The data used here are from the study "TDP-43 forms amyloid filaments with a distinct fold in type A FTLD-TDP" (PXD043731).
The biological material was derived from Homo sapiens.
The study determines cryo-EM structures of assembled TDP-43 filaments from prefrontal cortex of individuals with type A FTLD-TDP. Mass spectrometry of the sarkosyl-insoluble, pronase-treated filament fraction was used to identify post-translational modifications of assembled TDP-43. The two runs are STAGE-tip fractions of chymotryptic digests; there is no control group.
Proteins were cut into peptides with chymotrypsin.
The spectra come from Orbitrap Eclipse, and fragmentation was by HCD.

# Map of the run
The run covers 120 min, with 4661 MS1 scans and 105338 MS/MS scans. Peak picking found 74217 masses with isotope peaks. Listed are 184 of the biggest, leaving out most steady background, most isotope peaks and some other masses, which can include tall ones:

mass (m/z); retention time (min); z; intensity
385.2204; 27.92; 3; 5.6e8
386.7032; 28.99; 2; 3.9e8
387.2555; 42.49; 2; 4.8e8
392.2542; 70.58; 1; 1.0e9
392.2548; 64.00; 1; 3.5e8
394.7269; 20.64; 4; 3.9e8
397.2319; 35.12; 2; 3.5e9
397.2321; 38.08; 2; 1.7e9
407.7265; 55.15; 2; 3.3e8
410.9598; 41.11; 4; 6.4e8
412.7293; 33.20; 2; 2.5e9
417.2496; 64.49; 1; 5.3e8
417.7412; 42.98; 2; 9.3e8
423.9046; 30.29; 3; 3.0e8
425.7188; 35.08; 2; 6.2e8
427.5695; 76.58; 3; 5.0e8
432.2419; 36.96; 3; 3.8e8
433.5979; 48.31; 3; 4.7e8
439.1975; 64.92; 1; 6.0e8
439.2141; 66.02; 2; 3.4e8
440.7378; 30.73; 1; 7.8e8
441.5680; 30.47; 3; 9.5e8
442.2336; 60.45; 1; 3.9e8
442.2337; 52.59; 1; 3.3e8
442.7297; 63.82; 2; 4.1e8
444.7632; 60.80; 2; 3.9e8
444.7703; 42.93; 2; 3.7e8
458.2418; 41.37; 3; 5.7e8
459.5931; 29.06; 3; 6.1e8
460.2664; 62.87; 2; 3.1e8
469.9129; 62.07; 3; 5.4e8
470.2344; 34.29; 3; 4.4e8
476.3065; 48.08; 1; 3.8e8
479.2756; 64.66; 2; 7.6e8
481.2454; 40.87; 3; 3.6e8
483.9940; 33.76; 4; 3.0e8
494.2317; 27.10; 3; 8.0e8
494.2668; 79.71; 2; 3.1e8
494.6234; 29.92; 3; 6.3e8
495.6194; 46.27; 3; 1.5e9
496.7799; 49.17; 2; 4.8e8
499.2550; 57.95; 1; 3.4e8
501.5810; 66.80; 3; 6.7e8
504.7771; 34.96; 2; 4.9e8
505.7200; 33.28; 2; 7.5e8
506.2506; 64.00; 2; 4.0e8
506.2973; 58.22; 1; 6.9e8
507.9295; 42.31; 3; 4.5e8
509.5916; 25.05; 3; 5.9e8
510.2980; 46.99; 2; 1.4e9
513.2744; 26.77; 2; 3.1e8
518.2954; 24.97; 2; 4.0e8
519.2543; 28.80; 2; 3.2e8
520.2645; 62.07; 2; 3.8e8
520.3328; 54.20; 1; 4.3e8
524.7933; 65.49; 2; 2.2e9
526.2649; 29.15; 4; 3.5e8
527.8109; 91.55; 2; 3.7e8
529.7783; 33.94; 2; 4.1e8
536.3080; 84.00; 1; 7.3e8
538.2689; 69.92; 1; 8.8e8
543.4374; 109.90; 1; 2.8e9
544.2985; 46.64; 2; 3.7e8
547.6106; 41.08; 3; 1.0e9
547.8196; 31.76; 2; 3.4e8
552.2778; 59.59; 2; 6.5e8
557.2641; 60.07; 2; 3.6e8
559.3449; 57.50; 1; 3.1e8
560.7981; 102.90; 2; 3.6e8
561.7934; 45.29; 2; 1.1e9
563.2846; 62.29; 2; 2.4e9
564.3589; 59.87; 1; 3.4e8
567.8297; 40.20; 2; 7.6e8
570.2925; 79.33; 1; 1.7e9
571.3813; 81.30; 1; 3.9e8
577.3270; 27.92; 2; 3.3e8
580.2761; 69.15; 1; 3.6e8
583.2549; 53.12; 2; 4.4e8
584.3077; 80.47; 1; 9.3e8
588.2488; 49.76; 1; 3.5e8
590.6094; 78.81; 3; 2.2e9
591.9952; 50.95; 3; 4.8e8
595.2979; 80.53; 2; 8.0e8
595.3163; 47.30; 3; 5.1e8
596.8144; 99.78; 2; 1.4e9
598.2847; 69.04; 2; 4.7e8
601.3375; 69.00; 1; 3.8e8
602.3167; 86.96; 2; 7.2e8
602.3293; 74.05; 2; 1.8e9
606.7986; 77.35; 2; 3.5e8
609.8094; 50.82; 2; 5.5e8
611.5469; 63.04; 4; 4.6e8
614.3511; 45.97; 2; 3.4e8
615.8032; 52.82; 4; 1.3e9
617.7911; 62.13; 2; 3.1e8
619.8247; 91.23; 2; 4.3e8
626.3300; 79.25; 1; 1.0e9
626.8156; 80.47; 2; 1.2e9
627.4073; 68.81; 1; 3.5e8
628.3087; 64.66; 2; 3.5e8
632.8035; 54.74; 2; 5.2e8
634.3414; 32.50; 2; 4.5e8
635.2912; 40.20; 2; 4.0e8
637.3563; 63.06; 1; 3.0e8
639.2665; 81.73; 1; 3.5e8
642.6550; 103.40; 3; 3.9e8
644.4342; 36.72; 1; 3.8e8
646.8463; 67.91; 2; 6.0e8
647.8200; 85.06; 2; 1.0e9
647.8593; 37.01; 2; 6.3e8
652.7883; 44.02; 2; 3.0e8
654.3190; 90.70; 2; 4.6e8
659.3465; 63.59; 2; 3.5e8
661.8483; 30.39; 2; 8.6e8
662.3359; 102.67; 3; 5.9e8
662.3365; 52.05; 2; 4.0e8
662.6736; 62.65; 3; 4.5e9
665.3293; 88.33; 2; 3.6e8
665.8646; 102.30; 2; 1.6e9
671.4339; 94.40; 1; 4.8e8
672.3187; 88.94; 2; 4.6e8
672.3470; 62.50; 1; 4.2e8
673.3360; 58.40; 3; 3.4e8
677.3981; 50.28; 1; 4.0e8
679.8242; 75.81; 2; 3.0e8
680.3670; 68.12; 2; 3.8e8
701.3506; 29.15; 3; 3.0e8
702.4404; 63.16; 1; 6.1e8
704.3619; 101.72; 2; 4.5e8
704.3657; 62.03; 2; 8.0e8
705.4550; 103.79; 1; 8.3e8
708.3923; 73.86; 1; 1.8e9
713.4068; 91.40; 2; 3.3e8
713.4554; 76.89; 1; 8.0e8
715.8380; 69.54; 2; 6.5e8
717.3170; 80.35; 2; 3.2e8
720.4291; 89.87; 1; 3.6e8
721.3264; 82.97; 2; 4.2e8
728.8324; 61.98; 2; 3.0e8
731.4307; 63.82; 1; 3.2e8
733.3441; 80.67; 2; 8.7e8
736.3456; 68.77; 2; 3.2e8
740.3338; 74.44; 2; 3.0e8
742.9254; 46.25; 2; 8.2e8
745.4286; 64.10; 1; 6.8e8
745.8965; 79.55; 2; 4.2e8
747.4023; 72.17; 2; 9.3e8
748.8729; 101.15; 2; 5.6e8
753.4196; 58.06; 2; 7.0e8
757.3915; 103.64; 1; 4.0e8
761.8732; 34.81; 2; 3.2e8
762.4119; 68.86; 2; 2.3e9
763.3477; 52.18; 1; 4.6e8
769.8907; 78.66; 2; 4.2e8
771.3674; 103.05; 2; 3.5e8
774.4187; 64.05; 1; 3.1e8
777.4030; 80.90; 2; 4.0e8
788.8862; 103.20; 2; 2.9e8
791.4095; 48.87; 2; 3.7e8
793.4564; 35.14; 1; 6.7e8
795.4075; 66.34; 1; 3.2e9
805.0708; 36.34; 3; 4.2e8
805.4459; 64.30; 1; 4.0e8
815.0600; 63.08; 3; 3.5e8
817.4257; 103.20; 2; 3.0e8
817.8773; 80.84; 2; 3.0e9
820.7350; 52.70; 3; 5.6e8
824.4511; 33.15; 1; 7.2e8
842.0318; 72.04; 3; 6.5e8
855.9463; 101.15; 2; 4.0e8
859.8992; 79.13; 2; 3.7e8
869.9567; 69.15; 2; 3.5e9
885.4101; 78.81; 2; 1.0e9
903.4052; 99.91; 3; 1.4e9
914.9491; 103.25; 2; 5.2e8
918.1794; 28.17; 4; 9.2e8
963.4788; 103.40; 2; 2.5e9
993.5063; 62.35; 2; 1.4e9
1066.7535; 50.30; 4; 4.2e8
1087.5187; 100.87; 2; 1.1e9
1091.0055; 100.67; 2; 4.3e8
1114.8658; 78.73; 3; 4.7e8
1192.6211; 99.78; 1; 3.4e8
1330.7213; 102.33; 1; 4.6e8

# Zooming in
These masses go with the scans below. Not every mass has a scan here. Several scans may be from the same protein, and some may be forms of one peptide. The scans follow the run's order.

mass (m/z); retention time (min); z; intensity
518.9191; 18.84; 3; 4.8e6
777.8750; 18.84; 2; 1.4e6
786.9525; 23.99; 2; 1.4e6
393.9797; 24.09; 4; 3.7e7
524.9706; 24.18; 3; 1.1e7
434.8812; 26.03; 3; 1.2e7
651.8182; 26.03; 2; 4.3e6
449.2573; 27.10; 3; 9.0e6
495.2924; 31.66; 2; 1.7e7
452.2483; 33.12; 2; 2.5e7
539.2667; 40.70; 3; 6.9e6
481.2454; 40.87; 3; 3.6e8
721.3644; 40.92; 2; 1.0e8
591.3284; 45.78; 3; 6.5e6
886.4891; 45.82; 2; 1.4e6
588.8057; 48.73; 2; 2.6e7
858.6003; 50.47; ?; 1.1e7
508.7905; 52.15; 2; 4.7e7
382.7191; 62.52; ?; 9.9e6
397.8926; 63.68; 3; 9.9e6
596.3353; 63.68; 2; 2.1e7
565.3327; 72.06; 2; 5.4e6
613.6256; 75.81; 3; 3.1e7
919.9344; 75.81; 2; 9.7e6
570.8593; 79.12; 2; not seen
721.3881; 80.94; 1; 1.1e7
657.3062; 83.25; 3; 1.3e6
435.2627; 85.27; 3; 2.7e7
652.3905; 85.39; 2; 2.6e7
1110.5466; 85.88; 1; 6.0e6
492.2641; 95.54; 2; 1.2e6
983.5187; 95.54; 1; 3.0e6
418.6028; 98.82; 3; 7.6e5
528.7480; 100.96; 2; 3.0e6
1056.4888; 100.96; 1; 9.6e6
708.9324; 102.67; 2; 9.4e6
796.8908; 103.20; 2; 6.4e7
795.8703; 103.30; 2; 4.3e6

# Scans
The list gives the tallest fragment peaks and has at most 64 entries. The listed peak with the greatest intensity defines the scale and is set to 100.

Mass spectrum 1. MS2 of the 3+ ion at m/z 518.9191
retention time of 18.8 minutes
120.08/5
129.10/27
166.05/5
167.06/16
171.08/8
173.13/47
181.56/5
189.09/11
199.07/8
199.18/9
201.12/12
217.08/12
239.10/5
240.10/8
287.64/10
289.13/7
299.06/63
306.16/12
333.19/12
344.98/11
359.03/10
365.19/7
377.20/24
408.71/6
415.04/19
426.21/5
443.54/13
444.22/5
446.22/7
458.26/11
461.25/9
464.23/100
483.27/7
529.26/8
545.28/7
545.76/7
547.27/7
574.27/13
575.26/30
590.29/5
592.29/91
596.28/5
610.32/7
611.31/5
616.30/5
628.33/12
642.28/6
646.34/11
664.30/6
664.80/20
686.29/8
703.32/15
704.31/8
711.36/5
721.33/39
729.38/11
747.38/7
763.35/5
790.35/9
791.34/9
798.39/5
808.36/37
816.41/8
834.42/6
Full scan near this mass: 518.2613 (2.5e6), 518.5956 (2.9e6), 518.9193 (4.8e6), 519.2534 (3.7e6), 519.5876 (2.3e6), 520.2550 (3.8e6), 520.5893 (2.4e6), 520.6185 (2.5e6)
Annotated peaks:
306.16 → y2 +RM
377.20 → y3 +A
464.23 → y4 +S
592.29 → y5 +Q
721.33 → y6 +E
808.36 → y7 +S
201.12 → b2 +SL
458.26 → b4 +KE
646.34 → b6 +ST
747.38 → b7 +T
834.42 → b8 +S
289.13 → y2-NH3
446.22 → y4-H2O
574.27 → y5-H2O
575.26 → y5-NH3
287.64 → y5-H2O++
703.32 → y6-H2O
790.35 → y7-H2O
791.34 → y7-NH3
628.33 → b6-H2O
729.38 → b7-H2O
365.19 → b7-H2O++
816.41 → b8-H2O
408.71 → b8-H2O++
616.30 → b12-H2O++
173.13 → a2
171.08 → int. ST-H2O
189.09 → int. ST
199.07 → int. ES-H2O
217.08 → int. ES
Candidates:
- SLKESTTSEQSARM [secure, 99%]

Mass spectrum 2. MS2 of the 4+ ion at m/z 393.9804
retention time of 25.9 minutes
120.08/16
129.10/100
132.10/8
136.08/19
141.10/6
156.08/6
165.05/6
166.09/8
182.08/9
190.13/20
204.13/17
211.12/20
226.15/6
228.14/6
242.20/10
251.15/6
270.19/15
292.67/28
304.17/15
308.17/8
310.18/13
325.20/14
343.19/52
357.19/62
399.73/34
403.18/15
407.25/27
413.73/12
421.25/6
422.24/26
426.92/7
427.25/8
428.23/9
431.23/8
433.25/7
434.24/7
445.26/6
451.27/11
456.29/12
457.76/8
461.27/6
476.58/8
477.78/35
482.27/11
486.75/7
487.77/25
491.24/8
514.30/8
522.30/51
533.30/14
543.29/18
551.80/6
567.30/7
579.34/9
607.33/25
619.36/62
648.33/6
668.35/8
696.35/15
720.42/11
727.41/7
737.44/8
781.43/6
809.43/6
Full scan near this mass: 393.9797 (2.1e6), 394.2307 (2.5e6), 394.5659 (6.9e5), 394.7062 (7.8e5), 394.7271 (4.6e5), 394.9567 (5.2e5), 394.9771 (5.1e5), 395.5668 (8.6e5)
Annotated peaks:
182.08 → y1 +Y
451.27 → y3 +RI
522.30 → y4 +A
619.36 → y5 +P
310.18 → y5++
228.14 → b2 +AR
428.23 → b4 +AE
292.67 → b5++ +R
357.19 → b6++ +E
413.73 → b7++ +L
477.78 → b8++ +K
426.92 → b11+++ +PAR
433.25 → y3-H2O
434.24 → y3-NH3
211.12 → b2-NH3
567.30 → b5-NH3
696.35 → b6-NH3
809.43 → b7-NH3
325.20 → int. PAR
136.08 → Imm-Y
427.25 → b11+++ isotope
Candidates:
- ARAERELKPARIY [secure, 99%]

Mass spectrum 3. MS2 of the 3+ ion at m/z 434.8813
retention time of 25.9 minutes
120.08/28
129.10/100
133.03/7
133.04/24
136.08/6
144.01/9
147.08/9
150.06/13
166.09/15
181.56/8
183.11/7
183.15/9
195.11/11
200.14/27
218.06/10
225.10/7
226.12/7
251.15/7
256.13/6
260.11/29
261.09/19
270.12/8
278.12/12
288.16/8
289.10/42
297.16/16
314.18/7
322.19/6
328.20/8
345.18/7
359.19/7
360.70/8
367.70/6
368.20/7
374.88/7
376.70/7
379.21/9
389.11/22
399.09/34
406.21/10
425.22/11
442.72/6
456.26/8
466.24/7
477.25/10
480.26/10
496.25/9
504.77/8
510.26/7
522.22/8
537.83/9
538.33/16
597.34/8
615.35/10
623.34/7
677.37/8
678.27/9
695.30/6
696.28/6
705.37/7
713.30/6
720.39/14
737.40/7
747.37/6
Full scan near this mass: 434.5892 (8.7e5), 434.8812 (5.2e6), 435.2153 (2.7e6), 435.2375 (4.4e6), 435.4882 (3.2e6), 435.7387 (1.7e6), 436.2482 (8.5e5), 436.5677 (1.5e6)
Annotated peaks:
150.06 → y1 +M
278.12 → y2 +Q
406.21 → y3 +K
477.25 → y4 +A
677.37 → y6 +SI
218.06 → b2 +C(cam)G
289.10 → b3 +A
270.12 → b5++ +IH
713.30 → b7 +SS
260.11 → y2-H2O
261.09 → y2-NH3
747.37 → y7-NH3
442.72 → y8-NH3++
695.30 → b7-H2O
133.04 → a1
288.16 → int. SSI
322.19 → int. AIH
328.20 → int. AKQ
359.19 → int. SSIA
379.21 → int. GAIH
425.22 → int. IHSS
Candidates:
- C(cam)GAIHSSIAKQM [secure, 99%]

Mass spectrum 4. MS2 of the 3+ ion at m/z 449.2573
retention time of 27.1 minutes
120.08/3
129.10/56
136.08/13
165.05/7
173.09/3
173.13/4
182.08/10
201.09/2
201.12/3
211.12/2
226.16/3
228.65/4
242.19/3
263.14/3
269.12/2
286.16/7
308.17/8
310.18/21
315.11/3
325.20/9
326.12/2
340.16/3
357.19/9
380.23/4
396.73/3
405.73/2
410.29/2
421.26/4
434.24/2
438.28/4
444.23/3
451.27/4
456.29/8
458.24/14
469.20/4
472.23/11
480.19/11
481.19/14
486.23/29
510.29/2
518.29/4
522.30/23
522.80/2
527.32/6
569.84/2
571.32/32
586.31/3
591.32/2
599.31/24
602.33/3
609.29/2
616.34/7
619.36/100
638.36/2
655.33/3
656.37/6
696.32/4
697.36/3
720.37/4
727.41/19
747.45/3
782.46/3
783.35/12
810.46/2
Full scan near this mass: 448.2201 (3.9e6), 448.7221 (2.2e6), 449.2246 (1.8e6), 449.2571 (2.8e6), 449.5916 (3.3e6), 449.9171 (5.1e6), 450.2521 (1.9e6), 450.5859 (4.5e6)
Compared with scan 2, the neutral mass is about 227.14 Da lighter. Shared peaks include that scan's y1, y3, y4, y5 and y5++. Shifted by that mass: that scan's b4 to 201.09 (b2 here).
Annotated peaks:
182.08 → y1 +Y
451.27 → y3 +RI
522.30 → y4 +A
619.36 → y5 +P
310.18 → y5++
747.45 → y6 +K
201.09 → b2 +AE
357.19 → b3 +R
486.23 → b4 +E
599.31 → b5 +L
727.41 → b6 +K
434.24 → y3-NH3
602.33 → y5-NH3
340.16 → b3-NH3
469.20 → b4-NH3
173.09 → a2
458.24 → a4
571.32 → a5
226.16 → int. KP
242.19 → int. LK
325.20 → int. PAR
438.28 → int. PARI
136.08 → Imm-Y
Candidates:
- AERELKPARIY [secure, 99%]

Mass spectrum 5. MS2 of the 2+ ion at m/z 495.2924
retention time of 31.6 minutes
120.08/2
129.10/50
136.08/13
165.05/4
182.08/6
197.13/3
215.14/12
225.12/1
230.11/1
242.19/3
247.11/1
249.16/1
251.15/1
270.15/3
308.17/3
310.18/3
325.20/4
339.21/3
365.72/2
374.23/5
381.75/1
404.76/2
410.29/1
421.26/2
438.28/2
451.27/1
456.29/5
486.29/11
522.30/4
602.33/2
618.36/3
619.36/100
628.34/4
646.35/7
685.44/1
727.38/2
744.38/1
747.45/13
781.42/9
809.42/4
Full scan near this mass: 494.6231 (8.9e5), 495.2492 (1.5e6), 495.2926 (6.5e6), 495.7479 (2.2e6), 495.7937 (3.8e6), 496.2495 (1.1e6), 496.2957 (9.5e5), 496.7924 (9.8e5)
Relative to scan 4, the neutral mass is about 356.18 Da lighter. Shared peaks include scan 4's y1, y3, y4, y5, y5++ and y6.
Annotated peaks:
182.08 → y1 +Y
451.27 → y3 +RI
522.30 → y4 +A
619.36 → y5 +P
310.18 → y5++
747.45 → y6 +K
374.23 → y6++
404.76 → b7++
602.33 → y5-NH3
365.72 → y6-NH3++
225.12 → b2-H2O
339.21 → b6-H2O++
215.14 → a2
486.29 → precursor-H2O++
242.19 → int. LK
325.20 → int. PAR
438.28 → int. PARI
136.08 → Imm-Y
Candidates:
- ELKPARIY [probable, 95%]

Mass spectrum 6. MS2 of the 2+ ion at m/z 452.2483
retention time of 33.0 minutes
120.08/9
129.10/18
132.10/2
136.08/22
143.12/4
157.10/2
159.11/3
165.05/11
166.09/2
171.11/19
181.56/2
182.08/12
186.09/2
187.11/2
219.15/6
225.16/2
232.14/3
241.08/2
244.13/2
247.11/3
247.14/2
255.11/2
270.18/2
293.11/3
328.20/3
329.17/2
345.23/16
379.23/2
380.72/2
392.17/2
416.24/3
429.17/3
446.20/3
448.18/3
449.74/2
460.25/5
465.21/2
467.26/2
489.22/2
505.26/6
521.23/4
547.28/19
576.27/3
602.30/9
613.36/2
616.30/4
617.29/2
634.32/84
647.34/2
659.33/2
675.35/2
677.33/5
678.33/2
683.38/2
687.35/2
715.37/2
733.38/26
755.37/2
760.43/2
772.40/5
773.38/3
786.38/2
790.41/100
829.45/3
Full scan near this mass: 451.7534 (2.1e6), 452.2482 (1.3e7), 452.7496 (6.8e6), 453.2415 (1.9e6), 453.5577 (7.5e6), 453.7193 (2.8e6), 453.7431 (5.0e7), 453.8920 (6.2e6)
Annotated peaks:
132.10 → y1 +L
345.23 → y3 +RG
460.25 → y4 +D
547.28 → y5 +S
634.32 → y6 +S
733.38 → y7 +V
790.41 → y8 +G
171.11 → b2 +IG
270.18 → b3 +V
715.37 → b7
772.40 → b8 +G
328.20 → y3-NH3
616.30 → y6-H2O
617.29 → y6-NH3
773.38 → y8-NH3
755.37 → b8-NH3
143.12 → a2
129.10 → int. GV-CO
157.10 → int. GV
159.11 → int. VS-CO
187.11 → int. VS
244.13 → int. GVS
446.20 → int. SSDR
Candidates:
- IGVSSDRGL [secure, 99%]

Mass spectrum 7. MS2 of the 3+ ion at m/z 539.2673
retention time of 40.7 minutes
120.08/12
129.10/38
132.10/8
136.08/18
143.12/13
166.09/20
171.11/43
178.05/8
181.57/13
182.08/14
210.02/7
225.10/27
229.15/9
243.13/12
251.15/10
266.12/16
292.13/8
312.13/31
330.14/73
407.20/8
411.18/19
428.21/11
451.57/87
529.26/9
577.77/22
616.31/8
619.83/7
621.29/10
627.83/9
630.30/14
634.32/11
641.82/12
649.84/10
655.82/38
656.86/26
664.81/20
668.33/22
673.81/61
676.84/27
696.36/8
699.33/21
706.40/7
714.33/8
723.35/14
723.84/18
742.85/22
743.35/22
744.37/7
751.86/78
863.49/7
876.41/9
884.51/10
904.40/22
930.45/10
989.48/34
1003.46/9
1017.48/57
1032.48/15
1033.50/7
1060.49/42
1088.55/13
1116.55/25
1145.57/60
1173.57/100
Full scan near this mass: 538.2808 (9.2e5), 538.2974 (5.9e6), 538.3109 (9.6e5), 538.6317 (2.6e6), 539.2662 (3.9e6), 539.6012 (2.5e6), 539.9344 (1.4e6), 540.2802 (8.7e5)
Annotated peaks:
330.14 → y3 +HSS
529.26 → y10++
630.30 → y12++ +SD
673.81 → y13++ +S
723.35 → y14++ +V
751.86 → y15++ +G
171.11 → b2 +IG
1173.57 → b12
312.13 → y3-H2O
577.77 → y11-H2O++
621.29 → y12-H2O++
664.81 → y13-H2O++
714.33 → y14-H2O++
742.85 → y15-H2O++
143.12 → a2
1145.57 → a12
723.84 → y14++ isotope
743.35 → y15-H2O++ isotope
Candidates:
- IGVSSDRGLC(cam)GAIHSS [probable, 90%]

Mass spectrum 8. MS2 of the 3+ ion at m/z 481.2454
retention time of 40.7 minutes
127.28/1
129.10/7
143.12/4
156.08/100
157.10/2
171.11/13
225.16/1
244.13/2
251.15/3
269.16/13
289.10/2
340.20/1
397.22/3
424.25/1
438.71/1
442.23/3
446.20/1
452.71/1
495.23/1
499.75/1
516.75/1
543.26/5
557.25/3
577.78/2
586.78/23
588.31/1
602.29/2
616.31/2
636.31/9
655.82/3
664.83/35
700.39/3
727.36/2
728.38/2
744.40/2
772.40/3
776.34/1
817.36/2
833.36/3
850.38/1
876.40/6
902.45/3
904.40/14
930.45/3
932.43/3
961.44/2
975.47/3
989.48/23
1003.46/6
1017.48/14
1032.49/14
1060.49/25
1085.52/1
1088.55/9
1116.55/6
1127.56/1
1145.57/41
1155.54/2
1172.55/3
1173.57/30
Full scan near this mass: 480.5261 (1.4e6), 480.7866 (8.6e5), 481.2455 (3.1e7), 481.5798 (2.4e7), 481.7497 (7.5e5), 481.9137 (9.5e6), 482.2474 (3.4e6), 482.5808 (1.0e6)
Compared with scan 7, the neutral mass is about 174.07 Da lighter. Shared peaks include that scan's b2 and b12. Shifted by that mass, divided by the ion's charge: that scan's y3 to 156.08 (y1 here), y10++ to 442.23 (y8++ here), y12++ to 543.26 (y10++ here), y13++ to 586.78 (y11++ here), y14++ to 636.31 (y12++ here).
Annotated peaks:
156.08 → y1 +H
269.16 → y2 +I
340.20 → y3 +A
397.22 → y4 +G
557.25 → y5 +C(cam)
727.36 → y7 +GL
442.23 → y8++ +R
499.75 → y9++ +D
1085.52 → y10 +S
543.26 → y10++
1172.55 → y11 +S
586.78 → y11++
636.31 → y12++ +V
664.83 → y13++ +G
171.11 → b2 +IG
772.40 → b8
1173.57 → b12
251.15 → y2-H2O
577.78 → y11-H2O++
655.82 → y13-H2O++
143.12 → a2
744.40 → a8
1145.57 → a12
129.10 → int. GV-CO
157.10 → int. GV
244.13 → int. GVS
289.10 → int. C(cam)GA
446.20 → int. SSDR
Candidates:
- IGVSSDRGLC(cam)GAIH [secure, 99%]

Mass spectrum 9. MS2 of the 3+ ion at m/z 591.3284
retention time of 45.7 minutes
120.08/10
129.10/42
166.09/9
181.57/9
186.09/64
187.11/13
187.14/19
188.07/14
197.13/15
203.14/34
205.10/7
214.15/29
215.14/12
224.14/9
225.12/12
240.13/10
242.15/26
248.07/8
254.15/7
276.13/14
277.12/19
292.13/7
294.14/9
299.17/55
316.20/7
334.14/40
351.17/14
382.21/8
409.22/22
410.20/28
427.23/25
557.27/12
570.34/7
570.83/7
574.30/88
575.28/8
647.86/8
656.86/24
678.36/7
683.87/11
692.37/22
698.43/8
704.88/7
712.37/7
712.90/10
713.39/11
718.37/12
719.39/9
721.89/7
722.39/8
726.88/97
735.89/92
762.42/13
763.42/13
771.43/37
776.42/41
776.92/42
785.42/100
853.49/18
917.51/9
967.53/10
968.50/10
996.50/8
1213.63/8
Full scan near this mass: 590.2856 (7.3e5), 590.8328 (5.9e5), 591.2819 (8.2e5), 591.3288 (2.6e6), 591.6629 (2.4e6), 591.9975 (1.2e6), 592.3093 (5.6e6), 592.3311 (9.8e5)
Annotated peaks:
203.14 → y2 +IA
570.34 → b5
698.43 → b6 +K
570.83 → b10++
656.86 → b12++ +GD
692.37 → b13++ +A
735.89 → b14++ +S
785.42 → b15++ +V
240.13 → b2-H2O
647.86 → b12-H2O++
683.87 → b13-NH3++
726.88 → b14-H2O++
776.42 → b15-H2O++
776.92 → b15-NH3++
120.08 → Imm-F
Candidates:
- KEVGRKPPTFGDASVIA [probable, 90%]

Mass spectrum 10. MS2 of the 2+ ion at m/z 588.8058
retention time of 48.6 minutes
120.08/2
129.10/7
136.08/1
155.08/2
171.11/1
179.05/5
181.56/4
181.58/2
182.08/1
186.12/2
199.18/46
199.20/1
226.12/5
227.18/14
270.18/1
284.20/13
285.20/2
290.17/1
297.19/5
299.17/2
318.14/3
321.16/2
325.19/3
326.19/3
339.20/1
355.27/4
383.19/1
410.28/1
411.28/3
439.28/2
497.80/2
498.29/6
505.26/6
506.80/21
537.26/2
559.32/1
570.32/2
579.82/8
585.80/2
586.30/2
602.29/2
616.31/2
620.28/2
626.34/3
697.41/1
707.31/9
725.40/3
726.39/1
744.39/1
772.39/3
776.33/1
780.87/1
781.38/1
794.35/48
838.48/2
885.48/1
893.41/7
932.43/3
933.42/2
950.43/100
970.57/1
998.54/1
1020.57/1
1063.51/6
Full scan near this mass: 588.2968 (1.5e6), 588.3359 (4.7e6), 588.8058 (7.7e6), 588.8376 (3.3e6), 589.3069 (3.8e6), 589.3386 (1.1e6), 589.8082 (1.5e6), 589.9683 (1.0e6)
Annotated peaks:
179.05 → y1 +C(cam)
505.26 → y4 +RGL
620.28 → y5 +D
707.31 → y6 +S
794.35 → y7 +S
893.41 → y8 +V
950.43 → y9 +G
1063.51 → y10 +I
227.18 → b2 +LI
284.20 → b3 +G
885.48 → b9
776.33 → y7-H2O
932.43 → y9-H2O
199.18 → a2
171.11 → int. IG
270.18 → int. IGV
Candidates:
- LIGVSSDRGLC(cam) [secure, 99%]

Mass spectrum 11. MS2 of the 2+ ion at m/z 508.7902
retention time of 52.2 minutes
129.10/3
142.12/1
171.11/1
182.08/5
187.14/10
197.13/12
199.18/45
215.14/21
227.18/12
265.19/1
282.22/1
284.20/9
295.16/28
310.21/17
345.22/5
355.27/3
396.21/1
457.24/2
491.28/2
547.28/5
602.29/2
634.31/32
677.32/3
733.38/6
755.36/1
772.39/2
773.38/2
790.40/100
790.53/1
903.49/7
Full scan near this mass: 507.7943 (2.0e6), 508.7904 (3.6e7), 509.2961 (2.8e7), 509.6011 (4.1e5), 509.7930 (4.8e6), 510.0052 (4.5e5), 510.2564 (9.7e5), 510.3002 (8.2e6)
Relative to scan 6, the neutral mass is about 113.08 Da heavier. Shared peaks include scan 6's y3, y5, y6, y7 and y8. Shifted by that mass: that scan's b2 to 284.20 (b3 here).
Annotated peaks:
345.22 → y3 +RGL
547.28 → y5 +SD
634.31 → y6 +S
733.38 → y7 +V
790.40 → y8 +G
903.49 → y9 +I
227.18 → b2 +LI
284.20 → b3 +G
171.11 → y2-H2O
772.39 → y8-H2O
773.38 → y8-NH3
199.18 → a2
Candidates:
- LIGVSSDRGL [secure, 99%]

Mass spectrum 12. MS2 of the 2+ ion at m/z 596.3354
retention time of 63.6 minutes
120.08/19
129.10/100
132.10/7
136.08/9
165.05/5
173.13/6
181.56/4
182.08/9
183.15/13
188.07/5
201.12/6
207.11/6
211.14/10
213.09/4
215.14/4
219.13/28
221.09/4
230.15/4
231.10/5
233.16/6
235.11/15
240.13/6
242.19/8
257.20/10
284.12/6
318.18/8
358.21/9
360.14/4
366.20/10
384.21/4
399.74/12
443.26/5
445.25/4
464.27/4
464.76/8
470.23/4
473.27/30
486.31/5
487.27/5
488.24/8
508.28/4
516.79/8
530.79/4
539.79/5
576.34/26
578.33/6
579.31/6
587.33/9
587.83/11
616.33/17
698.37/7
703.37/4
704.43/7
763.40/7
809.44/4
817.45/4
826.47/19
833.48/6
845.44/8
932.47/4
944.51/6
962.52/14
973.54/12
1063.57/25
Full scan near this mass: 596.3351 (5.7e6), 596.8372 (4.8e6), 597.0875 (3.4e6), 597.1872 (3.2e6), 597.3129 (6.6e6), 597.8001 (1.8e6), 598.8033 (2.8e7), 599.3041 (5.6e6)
Annotated peaks:
132.10 → y1 +L
219.13 → y2 +S
366.20 → y3 +F
576.34 → y5 +PI
704.43 → y6 +K
833.48 → y7 +E
962.52 → y8 +E
1063.57 → y9 +T
230.15 → b2 +KT
488.24 → b4 +EE
616.33 → b5 +K
826.47 → b7 +PI
973.54 → b8 +F
487.27 → b8++
530.79 → b9++ +S
201.12 → y2-H2O
944.51 → y8-H2O
470.23 → b4-H2O
809.44 → b7-NH3
587.33 → precursor-H2O++
587.83 → precursor-NH3++
358.21 → int. PIF
360.14 → int. TEE
445.25 → int. PIFS
486.31 → int. KPIF
120.08 → Imm-F
Candidates:
- KTEEKPIFSL [secure, 99%]

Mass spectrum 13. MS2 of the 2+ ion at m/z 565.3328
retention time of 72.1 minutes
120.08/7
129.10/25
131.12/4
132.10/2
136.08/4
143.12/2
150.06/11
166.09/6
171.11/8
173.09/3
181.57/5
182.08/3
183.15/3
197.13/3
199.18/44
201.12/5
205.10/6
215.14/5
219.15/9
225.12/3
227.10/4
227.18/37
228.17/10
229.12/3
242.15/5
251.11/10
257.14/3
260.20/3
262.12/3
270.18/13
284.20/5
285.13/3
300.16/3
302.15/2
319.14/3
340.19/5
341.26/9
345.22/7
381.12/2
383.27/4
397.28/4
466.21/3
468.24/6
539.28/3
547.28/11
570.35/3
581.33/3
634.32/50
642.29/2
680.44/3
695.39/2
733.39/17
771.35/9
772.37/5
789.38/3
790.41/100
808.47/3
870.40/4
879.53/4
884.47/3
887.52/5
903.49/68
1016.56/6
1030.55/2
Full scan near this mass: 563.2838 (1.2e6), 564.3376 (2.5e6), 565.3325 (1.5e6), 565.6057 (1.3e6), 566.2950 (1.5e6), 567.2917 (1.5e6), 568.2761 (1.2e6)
Relative to scan 11, this peptide measures about 113.09 Da heavier. Recurring here: that scan's b2, y3, y5, y6, y7, y8 and y9. Shifted by that mass: that scan's b3 to 397.28 (b4 here).
Annotated peaks:
132.10 → y1 +L
345.22 → y3 +RG
547.28 → y5 +SD
634.32 → y6 +S
733.39 → y7 +V
790.41 → y8 +G
903.49 → y9 +I
227.18 → b2 +LL
397.28 → b4 +IG
171.11 → y2-H2O
199.18 → a2
270.18 → int. IGV
284.20 → int. LIG
383.27 → int. LIGV
Candidates:
- LLIGVSSDRGL [secure, 99%]

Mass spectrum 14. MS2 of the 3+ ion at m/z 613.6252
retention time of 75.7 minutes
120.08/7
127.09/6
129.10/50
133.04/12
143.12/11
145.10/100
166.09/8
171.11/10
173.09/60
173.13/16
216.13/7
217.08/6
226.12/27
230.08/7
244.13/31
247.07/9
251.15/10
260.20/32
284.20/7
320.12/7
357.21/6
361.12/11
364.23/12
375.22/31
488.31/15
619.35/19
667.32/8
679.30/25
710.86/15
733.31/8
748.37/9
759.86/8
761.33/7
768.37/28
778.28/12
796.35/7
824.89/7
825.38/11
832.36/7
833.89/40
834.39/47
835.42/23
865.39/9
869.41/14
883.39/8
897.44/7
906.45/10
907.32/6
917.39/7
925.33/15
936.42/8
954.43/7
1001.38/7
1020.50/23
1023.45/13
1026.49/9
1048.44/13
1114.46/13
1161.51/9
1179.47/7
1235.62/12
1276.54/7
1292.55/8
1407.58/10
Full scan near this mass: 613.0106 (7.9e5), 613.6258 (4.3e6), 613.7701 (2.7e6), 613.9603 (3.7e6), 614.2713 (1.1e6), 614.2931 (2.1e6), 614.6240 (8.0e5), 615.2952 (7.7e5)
Annotated peaks:
260.20 → y2 +KL
375.22 → y3 +D
488.31 → y4 +I
619.35 → y5 +M
835.42 → y7 +SE
906.45 → y8 +A
1020.50 → y9 +N
1235.62 → y11 +SK
710.86 → y13++ +NA
768.37 → y14++ +D
833.89 → y15++ +M
869.41 → y16++ +A
173.09 → b2 +TA
357.21 → y3-H2O
759.86 → y14-NH3++
824.89 → y15-H2O++
825.38 → y15-NH3++
145.10 → a2
216.13 → int. SK
217.08 → int. SE
230.08 → int. DN
244.13 → int. DK
247.07 → int. MD
361.12 → int. MDN
834.39 → y15++ isotope
Candidates:
- TAMDNASKNASEMIDKL [secure, 99%]

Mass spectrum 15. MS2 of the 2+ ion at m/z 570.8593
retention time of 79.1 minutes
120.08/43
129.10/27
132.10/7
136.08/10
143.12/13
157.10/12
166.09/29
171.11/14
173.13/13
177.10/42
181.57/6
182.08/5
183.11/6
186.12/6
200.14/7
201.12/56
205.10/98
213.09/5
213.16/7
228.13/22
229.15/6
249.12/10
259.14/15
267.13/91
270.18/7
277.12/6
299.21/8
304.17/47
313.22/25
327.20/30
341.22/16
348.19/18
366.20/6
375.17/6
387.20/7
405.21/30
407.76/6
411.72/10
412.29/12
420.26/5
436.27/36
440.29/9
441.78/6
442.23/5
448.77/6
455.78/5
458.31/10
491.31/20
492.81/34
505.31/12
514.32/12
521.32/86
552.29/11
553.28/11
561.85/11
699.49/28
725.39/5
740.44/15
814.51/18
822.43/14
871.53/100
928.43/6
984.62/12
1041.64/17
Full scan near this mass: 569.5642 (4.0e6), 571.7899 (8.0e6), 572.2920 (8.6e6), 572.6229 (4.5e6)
Annotated peaks:
132.10 → y1 +L
458.31 → y4 +RGI
699.49 → y6 +KI
814.51 → y7 +D
407.76 → y7++
871.53 → y8 +G
436.27 → y8++
984.62 → y9 +I
492.81 → y9++
1041.64 → y10 +G
521.32 → y10++
157.10 → b2 +VG
270.18 → b3 +I
327.20 → b4 +G
442.23 → b5 +D
420.26 → b8++ +KIR
448.77 → b9++ +G
505.31 → b10++ +I
129.10 → a2
299.21 → a4
561.85 → precursor-H2O++
228.13 → int. GIG
Candidates:
- VGIGDKIRGIL [secure, 99%]

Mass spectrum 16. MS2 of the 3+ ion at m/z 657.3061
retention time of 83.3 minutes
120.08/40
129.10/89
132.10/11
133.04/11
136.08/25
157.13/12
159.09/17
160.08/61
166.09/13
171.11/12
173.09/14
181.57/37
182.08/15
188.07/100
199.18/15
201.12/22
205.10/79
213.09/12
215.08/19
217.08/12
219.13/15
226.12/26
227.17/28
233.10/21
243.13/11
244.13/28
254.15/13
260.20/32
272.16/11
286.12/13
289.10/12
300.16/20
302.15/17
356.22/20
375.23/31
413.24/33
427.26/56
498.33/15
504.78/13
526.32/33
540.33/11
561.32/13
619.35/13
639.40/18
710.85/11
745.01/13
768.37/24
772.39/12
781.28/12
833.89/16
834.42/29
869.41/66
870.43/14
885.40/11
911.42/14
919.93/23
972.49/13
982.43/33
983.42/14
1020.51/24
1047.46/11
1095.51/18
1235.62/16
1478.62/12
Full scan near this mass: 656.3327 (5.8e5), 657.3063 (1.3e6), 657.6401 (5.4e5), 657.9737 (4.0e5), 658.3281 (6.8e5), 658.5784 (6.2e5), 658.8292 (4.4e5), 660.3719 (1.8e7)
Compared with scan 14, the neutral mass is about 131.04 Da heavier. Shared peaks include that scan's y3, y5, y9, y11, y13++, y14++, y15++ and y16++.
Annotated peaks:
132.10 → y1 +L
260.20 → y2 +K
375.23 → y3 +D
619.35 → y5 +MI
1020.51 → y9
1235.62 → y11 +SK
710.85 → y13++ +NA
768.37 → y14++ +D
833.89 → y15++ +M
869.41 → y16++ +A
919.93 → y17++ +T
233.10 → b2 +MT
911.42 → y17-NH3++
215.08 → b2-H2O
286.12 → b3-H2O
205.10 → a2
Candidates:
- MTAMDNASKNASEMIDKL [secure, 99%]

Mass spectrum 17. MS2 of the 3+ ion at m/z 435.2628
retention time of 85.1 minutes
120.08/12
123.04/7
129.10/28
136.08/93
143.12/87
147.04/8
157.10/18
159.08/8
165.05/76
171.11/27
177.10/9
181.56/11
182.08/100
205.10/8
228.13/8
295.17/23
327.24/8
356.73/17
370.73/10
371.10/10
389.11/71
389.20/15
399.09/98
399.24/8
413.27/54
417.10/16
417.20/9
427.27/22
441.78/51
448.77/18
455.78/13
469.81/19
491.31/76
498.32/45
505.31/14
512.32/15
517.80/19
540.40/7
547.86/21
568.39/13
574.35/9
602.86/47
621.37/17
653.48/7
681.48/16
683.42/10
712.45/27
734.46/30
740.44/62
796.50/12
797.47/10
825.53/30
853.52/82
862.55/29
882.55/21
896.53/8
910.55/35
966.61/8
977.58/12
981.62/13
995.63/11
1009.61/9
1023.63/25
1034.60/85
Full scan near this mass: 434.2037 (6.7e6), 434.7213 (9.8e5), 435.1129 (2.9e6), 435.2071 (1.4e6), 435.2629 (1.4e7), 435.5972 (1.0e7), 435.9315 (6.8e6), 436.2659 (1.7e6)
Against scan 15, the neutral mass is about 163.06 Da heavier. Shared peaks include that scan's b2, b9++ and b10++. Shifted by that mass: scan 15's y1 to 295.17 (y2 here), y4 to 621.37 (y5 here), y6 to 862.55 (y7 here), y7 to 977.58 (y8 here), y8 to 1034.60 (y9 here).
Annotated peaks:
182.08 → y1 +Y
295.17 → y2 +L
621.37 → y5 +RGI
734.46 → y6 +I
862.55 → y7 +K
977.58 → y8 +D
1034.60 → y9 +G
517.80 → y9++
574.35 → y10++ +I
602.86 → y11++ +G
157.10 → b2 +VG
896.53 → b9
448.77 → b9++
1009.61 → b10 +I
505.31 → b10++
129.10 → a2
981.62 → a10
228.13 → int. GIG
136.08 → Imm-Y
Candidates:
- VGIGDKIRGILY [secure, 99%]

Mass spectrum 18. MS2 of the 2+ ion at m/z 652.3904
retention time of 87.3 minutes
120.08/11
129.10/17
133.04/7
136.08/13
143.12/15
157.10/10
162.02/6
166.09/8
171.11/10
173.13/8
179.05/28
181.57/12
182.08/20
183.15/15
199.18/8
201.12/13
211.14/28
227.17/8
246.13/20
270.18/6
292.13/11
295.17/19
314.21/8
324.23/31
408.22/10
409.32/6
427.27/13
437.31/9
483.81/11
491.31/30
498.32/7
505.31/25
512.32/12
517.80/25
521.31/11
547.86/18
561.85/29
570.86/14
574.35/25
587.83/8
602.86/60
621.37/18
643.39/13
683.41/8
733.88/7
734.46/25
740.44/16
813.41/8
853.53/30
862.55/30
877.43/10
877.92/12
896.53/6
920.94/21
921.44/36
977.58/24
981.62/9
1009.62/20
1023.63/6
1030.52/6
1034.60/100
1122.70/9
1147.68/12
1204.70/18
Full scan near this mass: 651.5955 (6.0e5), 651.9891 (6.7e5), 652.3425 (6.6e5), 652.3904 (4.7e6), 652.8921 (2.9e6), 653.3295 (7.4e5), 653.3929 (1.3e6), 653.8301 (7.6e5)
The same neutral mass as scan 17, in a different charge state, but 2 min later. Shared peaks include scan 17's y5, y6, y7, y8, y9, y9++, y10++ and y11++.
Annotated peaks:
182.08 → y1 +Y
295.17 → y2 +L
621.37 → y5 +RGI
734.46 → y6 +I
862.55 → y7 +K
977.58 → y8 +D
1034.60 → y9 +G
517.80 → y9++
1147.68 → y10 +I
574.35 → y10++
1204.70 → y11 +G
602.86 → y11++
157.10 → b2 +VG
270.18 → b3 +I
683.41 → b7
896.53 → b9 +RG
1009.62 → b10 +I
505.31 → b10++
1122.70 → b11 +L
561.85 → b11++
129.10 → a2
981.62 → a10
643.39 → precursor-H2O++
143.12 → int. GI-CO
171.11 → int. GI
199.18 → int. IL-CO
227.17 → int. IL
136.08 → Imm-Y
Candidates:
- VGIGDKIRGILY [secure, 99%]

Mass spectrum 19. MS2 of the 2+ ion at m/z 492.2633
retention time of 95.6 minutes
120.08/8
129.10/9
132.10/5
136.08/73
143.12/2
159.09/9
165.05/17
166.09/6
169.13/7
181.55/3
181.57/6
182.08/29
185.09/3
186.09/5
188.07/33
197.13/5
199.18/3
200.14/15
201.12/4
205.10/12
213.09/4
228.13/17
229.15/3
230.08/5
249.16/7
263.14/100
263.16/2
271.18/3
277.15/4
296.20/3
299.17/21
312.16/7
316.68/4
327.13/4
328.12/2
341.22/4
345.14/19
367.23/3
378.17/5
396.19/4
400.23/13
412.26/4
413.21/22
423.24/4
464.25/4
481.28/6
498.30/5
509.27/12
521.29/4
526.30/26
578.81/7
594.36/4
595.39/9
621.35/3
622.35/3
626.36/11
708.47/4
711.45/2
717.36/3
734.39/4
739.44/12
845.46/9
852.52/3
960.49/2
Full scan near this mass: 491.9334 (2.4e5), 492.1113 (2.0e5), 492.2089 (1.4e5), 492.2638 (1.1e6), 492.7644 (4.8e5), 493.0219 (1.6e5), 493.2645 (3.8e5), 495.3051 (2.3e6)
Annotated peaks:
182.08 → y1 +Y
345.14 → y2 +Y
228.13 → b2 +NL
299.17 → b3 +A
413.21 → b4 +N
526.30 → b5 +I
396.19 → b4-NH3
509.27 → b5-NH3
622.35 → b6-NH3
200.14 → a2
271.18 → a3
498.30 → a5
341.22 → int. NII
412.26 → int. LANI
136.08 → Imm-Y
Candidates:
- NLANIIYY [secure, 99%]

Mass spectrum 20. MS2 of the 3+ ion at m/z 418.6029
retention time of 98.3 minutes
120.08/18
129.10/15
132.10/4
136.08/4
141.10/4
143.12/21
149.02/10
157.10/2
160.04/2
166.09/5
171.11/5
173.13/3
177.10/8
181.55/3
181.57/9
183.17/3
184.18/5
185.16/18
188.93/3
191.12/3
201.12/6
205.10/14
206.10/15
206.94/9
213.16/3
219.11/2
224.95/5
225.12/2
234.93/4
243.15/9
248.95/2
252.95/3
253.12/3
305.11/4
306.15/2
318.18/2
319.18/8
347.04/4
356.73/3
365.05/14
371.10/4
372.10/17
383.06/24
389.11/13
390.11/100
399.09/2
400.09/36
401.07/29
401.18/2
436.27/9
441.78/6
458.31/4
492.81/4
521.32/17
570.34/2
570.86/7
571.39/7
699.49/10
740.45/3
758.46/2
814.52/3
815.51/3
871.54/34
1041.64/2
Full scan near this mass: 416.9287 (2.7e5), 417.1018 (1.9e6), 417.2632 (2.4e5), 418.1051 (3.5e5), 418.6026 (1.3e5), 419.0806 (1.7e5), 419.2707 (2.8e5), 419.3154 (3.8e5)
Against scan 15, the neutral mass is about 113.08 Da heavier. Shared peaks include that scan's y4, y6, y7, y8, y8++, y9++, y10 and y10++.
Annotated peaks:
132.10 → y1 +L
458.31 → y4 +RGI
571.39 → y5 +I
699.49 → y6 +K
814.52 → y7 +D
871.54 → y8 +G
436.27 → y8++
492.81 → y9++ +I
1041.64 → y10 +G
521.32 → y10++
570.86 → y11++ +V
213.16 → b2 +LV
185.16 → a2
Candidates:
- LVGIGDKIRGIL [secure, 99%]

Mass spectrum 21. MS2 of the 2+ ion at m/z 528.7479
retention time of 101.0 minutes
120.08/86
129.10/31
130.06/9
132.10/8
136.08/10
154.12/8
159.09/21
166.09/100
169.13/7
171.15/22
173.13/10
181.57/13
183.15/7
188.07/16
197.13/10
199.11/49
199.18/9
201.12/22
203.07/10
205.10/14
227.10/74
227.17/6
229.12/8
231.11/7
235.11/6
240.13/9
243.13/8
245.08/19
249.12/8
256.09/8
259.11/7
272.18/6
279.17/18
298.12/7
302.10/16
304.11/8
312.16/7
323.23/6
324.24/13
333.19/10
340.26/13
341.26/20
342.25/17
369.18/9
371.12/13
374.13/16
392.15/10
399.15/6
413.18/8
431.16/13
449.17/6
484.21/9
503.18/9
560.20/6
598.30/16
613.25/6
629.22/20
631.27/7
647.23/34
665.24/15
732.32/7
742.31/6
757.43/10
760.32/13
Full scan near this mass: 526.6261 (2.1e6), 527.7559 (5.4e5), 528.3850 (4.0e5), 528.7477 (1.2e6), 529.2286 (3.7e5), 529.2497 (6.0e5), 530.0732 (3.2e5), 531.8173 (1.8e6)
Annotated peaks:
166.09 → y1 +F
279.17 → y2 +I
392.15 → b3 +EFD
665.24 → b6 +EGS
259.11 → b2-H2O
374.13 → b3-H2O
503.18 → b4-H2O
560.20 → b5-H2O
647.23 → b6-H2O
760.32 → b7-H2O
249.12 → a2
302.10 → int. DEG
449.17 → int. FDEG
120.08 → Imm-F
Candidates:
- EFDEGSIIF [secure, 99%]

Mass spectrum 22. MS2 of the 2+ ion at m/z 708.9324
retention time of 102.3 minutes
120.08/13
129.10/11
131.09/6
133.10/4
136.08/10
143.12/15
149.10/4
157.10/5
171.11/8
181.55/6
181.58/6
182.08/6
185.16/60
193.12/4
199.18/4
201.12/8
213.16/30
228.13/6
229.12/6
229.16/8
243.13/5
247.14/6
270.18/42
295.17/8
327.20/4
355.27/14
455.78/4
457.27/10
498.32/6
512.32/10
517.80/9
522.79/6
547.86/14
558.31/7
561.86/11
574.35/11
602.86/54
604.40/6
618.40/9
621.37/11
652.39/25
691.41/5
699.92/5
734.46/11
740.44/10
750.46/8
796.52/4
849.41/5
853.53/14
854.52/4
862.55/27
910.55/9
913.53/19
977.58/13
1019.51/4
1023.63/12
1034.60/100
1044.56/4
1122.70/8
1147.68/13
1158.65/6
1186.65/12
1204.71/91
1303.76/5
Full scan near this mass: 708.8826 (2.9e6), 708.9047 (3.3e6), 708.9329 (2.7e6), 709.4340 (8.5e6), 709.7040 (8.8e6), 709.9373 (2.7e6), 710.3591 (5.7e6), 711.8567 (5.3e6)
Against scan 17, the neutral mass is about 113.08 Da heavier. The peaks in common include that scan's y5, y6, y7, y8, y9, y9++, y10++ and y11++. Moved by the same mass, divided by the ion's charge: scan 17's b2 to 270.18 (b3 here), b10 to 1122.70 (b11 here), b10++ to 561.86 (b11++ here).
Annotated peaks:
182.08 → y1 +Y
295.17 → y2 +L
621.37 → y5 +RGI
734.46 → y6 +I
862.55 → y7 +K
977.58 → y8 +D
1034.60 → y9 +G
517.80 → y9++
1147.68 → y10 +I
574.35 → y10++
1204.71 → y11 +G
602.86 → y11++
1303.76 → y12 +V
652.39 → y12++
213.16 → b2 +LV
270.18 → b3 +G
1122.70 → b11
561.86 → b11++
618.40 → b12++ +L
185.16 → a2
699.92 → precursor-H2O++
143.12 → int. GI-CO
171.11 → int. GI
228.13 → int. GIG
327.20 → int. VGIG
136.08 → Imm-Y
Candidates:
- LVGIGDKIRGILY [secure, 99%]

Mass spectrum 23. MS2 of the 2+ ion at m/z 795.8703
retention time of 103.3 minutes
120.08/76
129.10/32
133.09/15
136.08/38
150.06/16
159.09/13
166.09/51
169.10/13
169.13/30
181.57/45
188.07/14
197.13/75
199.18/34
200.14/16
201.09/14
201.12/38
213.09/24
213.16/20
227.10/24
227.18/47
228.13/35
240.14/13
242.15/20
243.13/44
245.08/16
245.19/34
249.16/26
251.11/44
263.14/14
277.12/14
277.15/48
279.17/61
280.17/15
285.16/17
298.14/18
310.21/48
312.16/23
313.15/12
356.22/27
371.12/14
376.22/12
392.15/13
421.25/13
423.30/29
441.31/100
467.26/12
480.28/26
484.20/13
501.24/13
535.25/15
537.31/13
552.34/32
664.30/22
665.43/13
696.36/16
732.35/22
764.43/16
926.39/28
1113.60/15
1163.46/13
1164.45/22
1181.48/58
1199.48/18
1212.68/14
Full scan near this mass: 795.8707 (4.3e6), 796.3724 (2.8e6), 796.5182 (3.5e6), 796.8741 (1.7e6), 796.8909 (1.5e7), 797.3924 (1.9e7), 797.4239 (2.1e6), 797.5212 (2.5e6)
Compared with scan 21, this peptide measures about 534.24 Da heavier. Shared peaks include scan 21's y1 and y2. Moved by the same mass: that scan's b3 to 926.39 (b8 here), b6 to 1199.48 (b11 here).
Annotated peaks:
166.09 → y1 +F
279.17 → y2 +I
228.13 → b2 +LN
535.25 → b5 +SGY
664.30 → b6 +E
926.39 → b8 +FD
1199.48 → b11 +EGS
298.14 → b3-NH3
1181.48 → b11-H2O
200.14 → a2
392.15 → int. EFD
120.08 → Imm-F
136.08 → Imm-Y
Candidates:
- LNSGYEFDEGSIIF [secure, 99%]

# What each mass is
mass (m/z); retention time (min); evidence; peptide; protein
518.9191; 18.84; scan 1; SLKESTTSEQSARM; ATP5F1C
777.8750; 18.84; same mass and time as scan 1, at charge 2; SLKESTTSEQSARM; ATP5F1C
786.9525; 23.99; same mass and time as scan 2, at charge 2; ARAERELKPARIY; ATP5F1C
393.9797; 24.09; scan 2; ARAERELKPARIY; ATP5F1C
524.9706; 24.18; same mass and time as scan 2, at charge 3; ARAERELKPARIY; ATP5F1C
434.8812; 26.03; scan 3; C(cam)GAIHSSIAKQM; ATP5F1C
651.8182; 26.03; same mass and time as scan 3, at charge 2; C(cam)GAIHSSIAKQM; ATP5F1C
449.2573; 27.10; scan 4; AERELKPARIY; ATP5F1C
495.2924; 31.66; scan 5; ELKPARIY; ATP5F1C (or a close relative)
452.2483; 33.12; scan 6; IGVSSDRGL; ATP5F1C
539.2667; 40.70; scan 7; IGVSSDRGLC(cam)GAIHSS; ATP5F1C
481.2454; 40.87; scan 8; IGVSSDRGLC(cam)GAIH; ATP5F1C
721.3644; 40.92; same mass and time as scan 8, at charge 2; IGVSSDRGLC(cam)GAIH; ATP5F1C
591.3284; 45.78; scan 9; KEVGRKPPTFGDASVIA; ATP5F1C
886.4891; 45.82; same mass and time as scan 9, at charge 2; KEVGRKPPTFGDASVIA; ATP5F1C
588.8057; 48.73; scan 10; LIGVSSDRGLC(cam); ATP5F1C
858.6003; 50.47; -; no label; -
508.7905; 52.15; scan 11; LIGVSSDRGL; ATP5F1C
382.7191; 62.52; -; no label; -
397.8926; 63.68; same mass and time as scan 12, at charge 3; KTEEKPIFSL; ATP5F1C
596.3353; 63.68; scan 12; KTEEKPIFSL; ATP5F1C
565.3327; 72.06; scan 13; LLIGVSSDRGL; ATP5F1C
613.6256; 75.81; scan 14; TAMDNASKNASEMIDKL; ATP5F1C
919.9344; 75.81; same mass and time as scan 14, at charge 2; TAMDNASKNASEMIDKL; ATP5F1C
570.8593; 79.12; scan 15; VGIGDKIRGIL; ATP5F1C
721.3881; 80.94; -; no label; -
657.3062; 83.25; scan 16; MTAMDNASKNASEMIDKL; ATP5F1C
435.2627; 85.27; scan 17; VGIGDKIRGILY; ATP5F1C
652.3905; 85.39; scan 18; VGIGDKIRGILY; ATP5F1C
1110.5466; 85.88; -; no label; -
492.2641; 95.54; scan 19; NLANIIYY; ATP5F1C
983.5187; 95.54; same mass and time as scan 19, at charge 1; NLANIIYY; ATP5F1C
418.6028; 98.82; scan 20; LVGIGDKIRGIL; ATP5F1C
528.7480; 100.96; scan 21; EFDEGSIIF; ATP5F1C
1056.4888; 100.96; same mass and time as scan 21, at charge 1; EFDEGSIIF; ATP5F1C
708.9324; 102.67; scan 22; LVGIGDKIRGILY; ATP5F1C
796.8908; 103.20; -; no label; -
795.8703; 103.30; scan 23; LNSGYEFDEGSIIF; ATP5F1C

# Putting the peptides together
- Scans 1, 2, 3, 4, 5, 6, 7, 8, 9, 10, 11, 12, 13, 14, 15, 16, 17, 18, 19, 20, 21, 22 and 23: 22 peptides of ATP synthase F(1) complex subunit gamma, mitochondrial (ATP5F1C, P36542). These scans cover residues 57-69, 92-114, 130-142, 154-170, 174-187, 197-206 and 233-271 of its 298 residues. 1 of the peptides could also come from a close relative.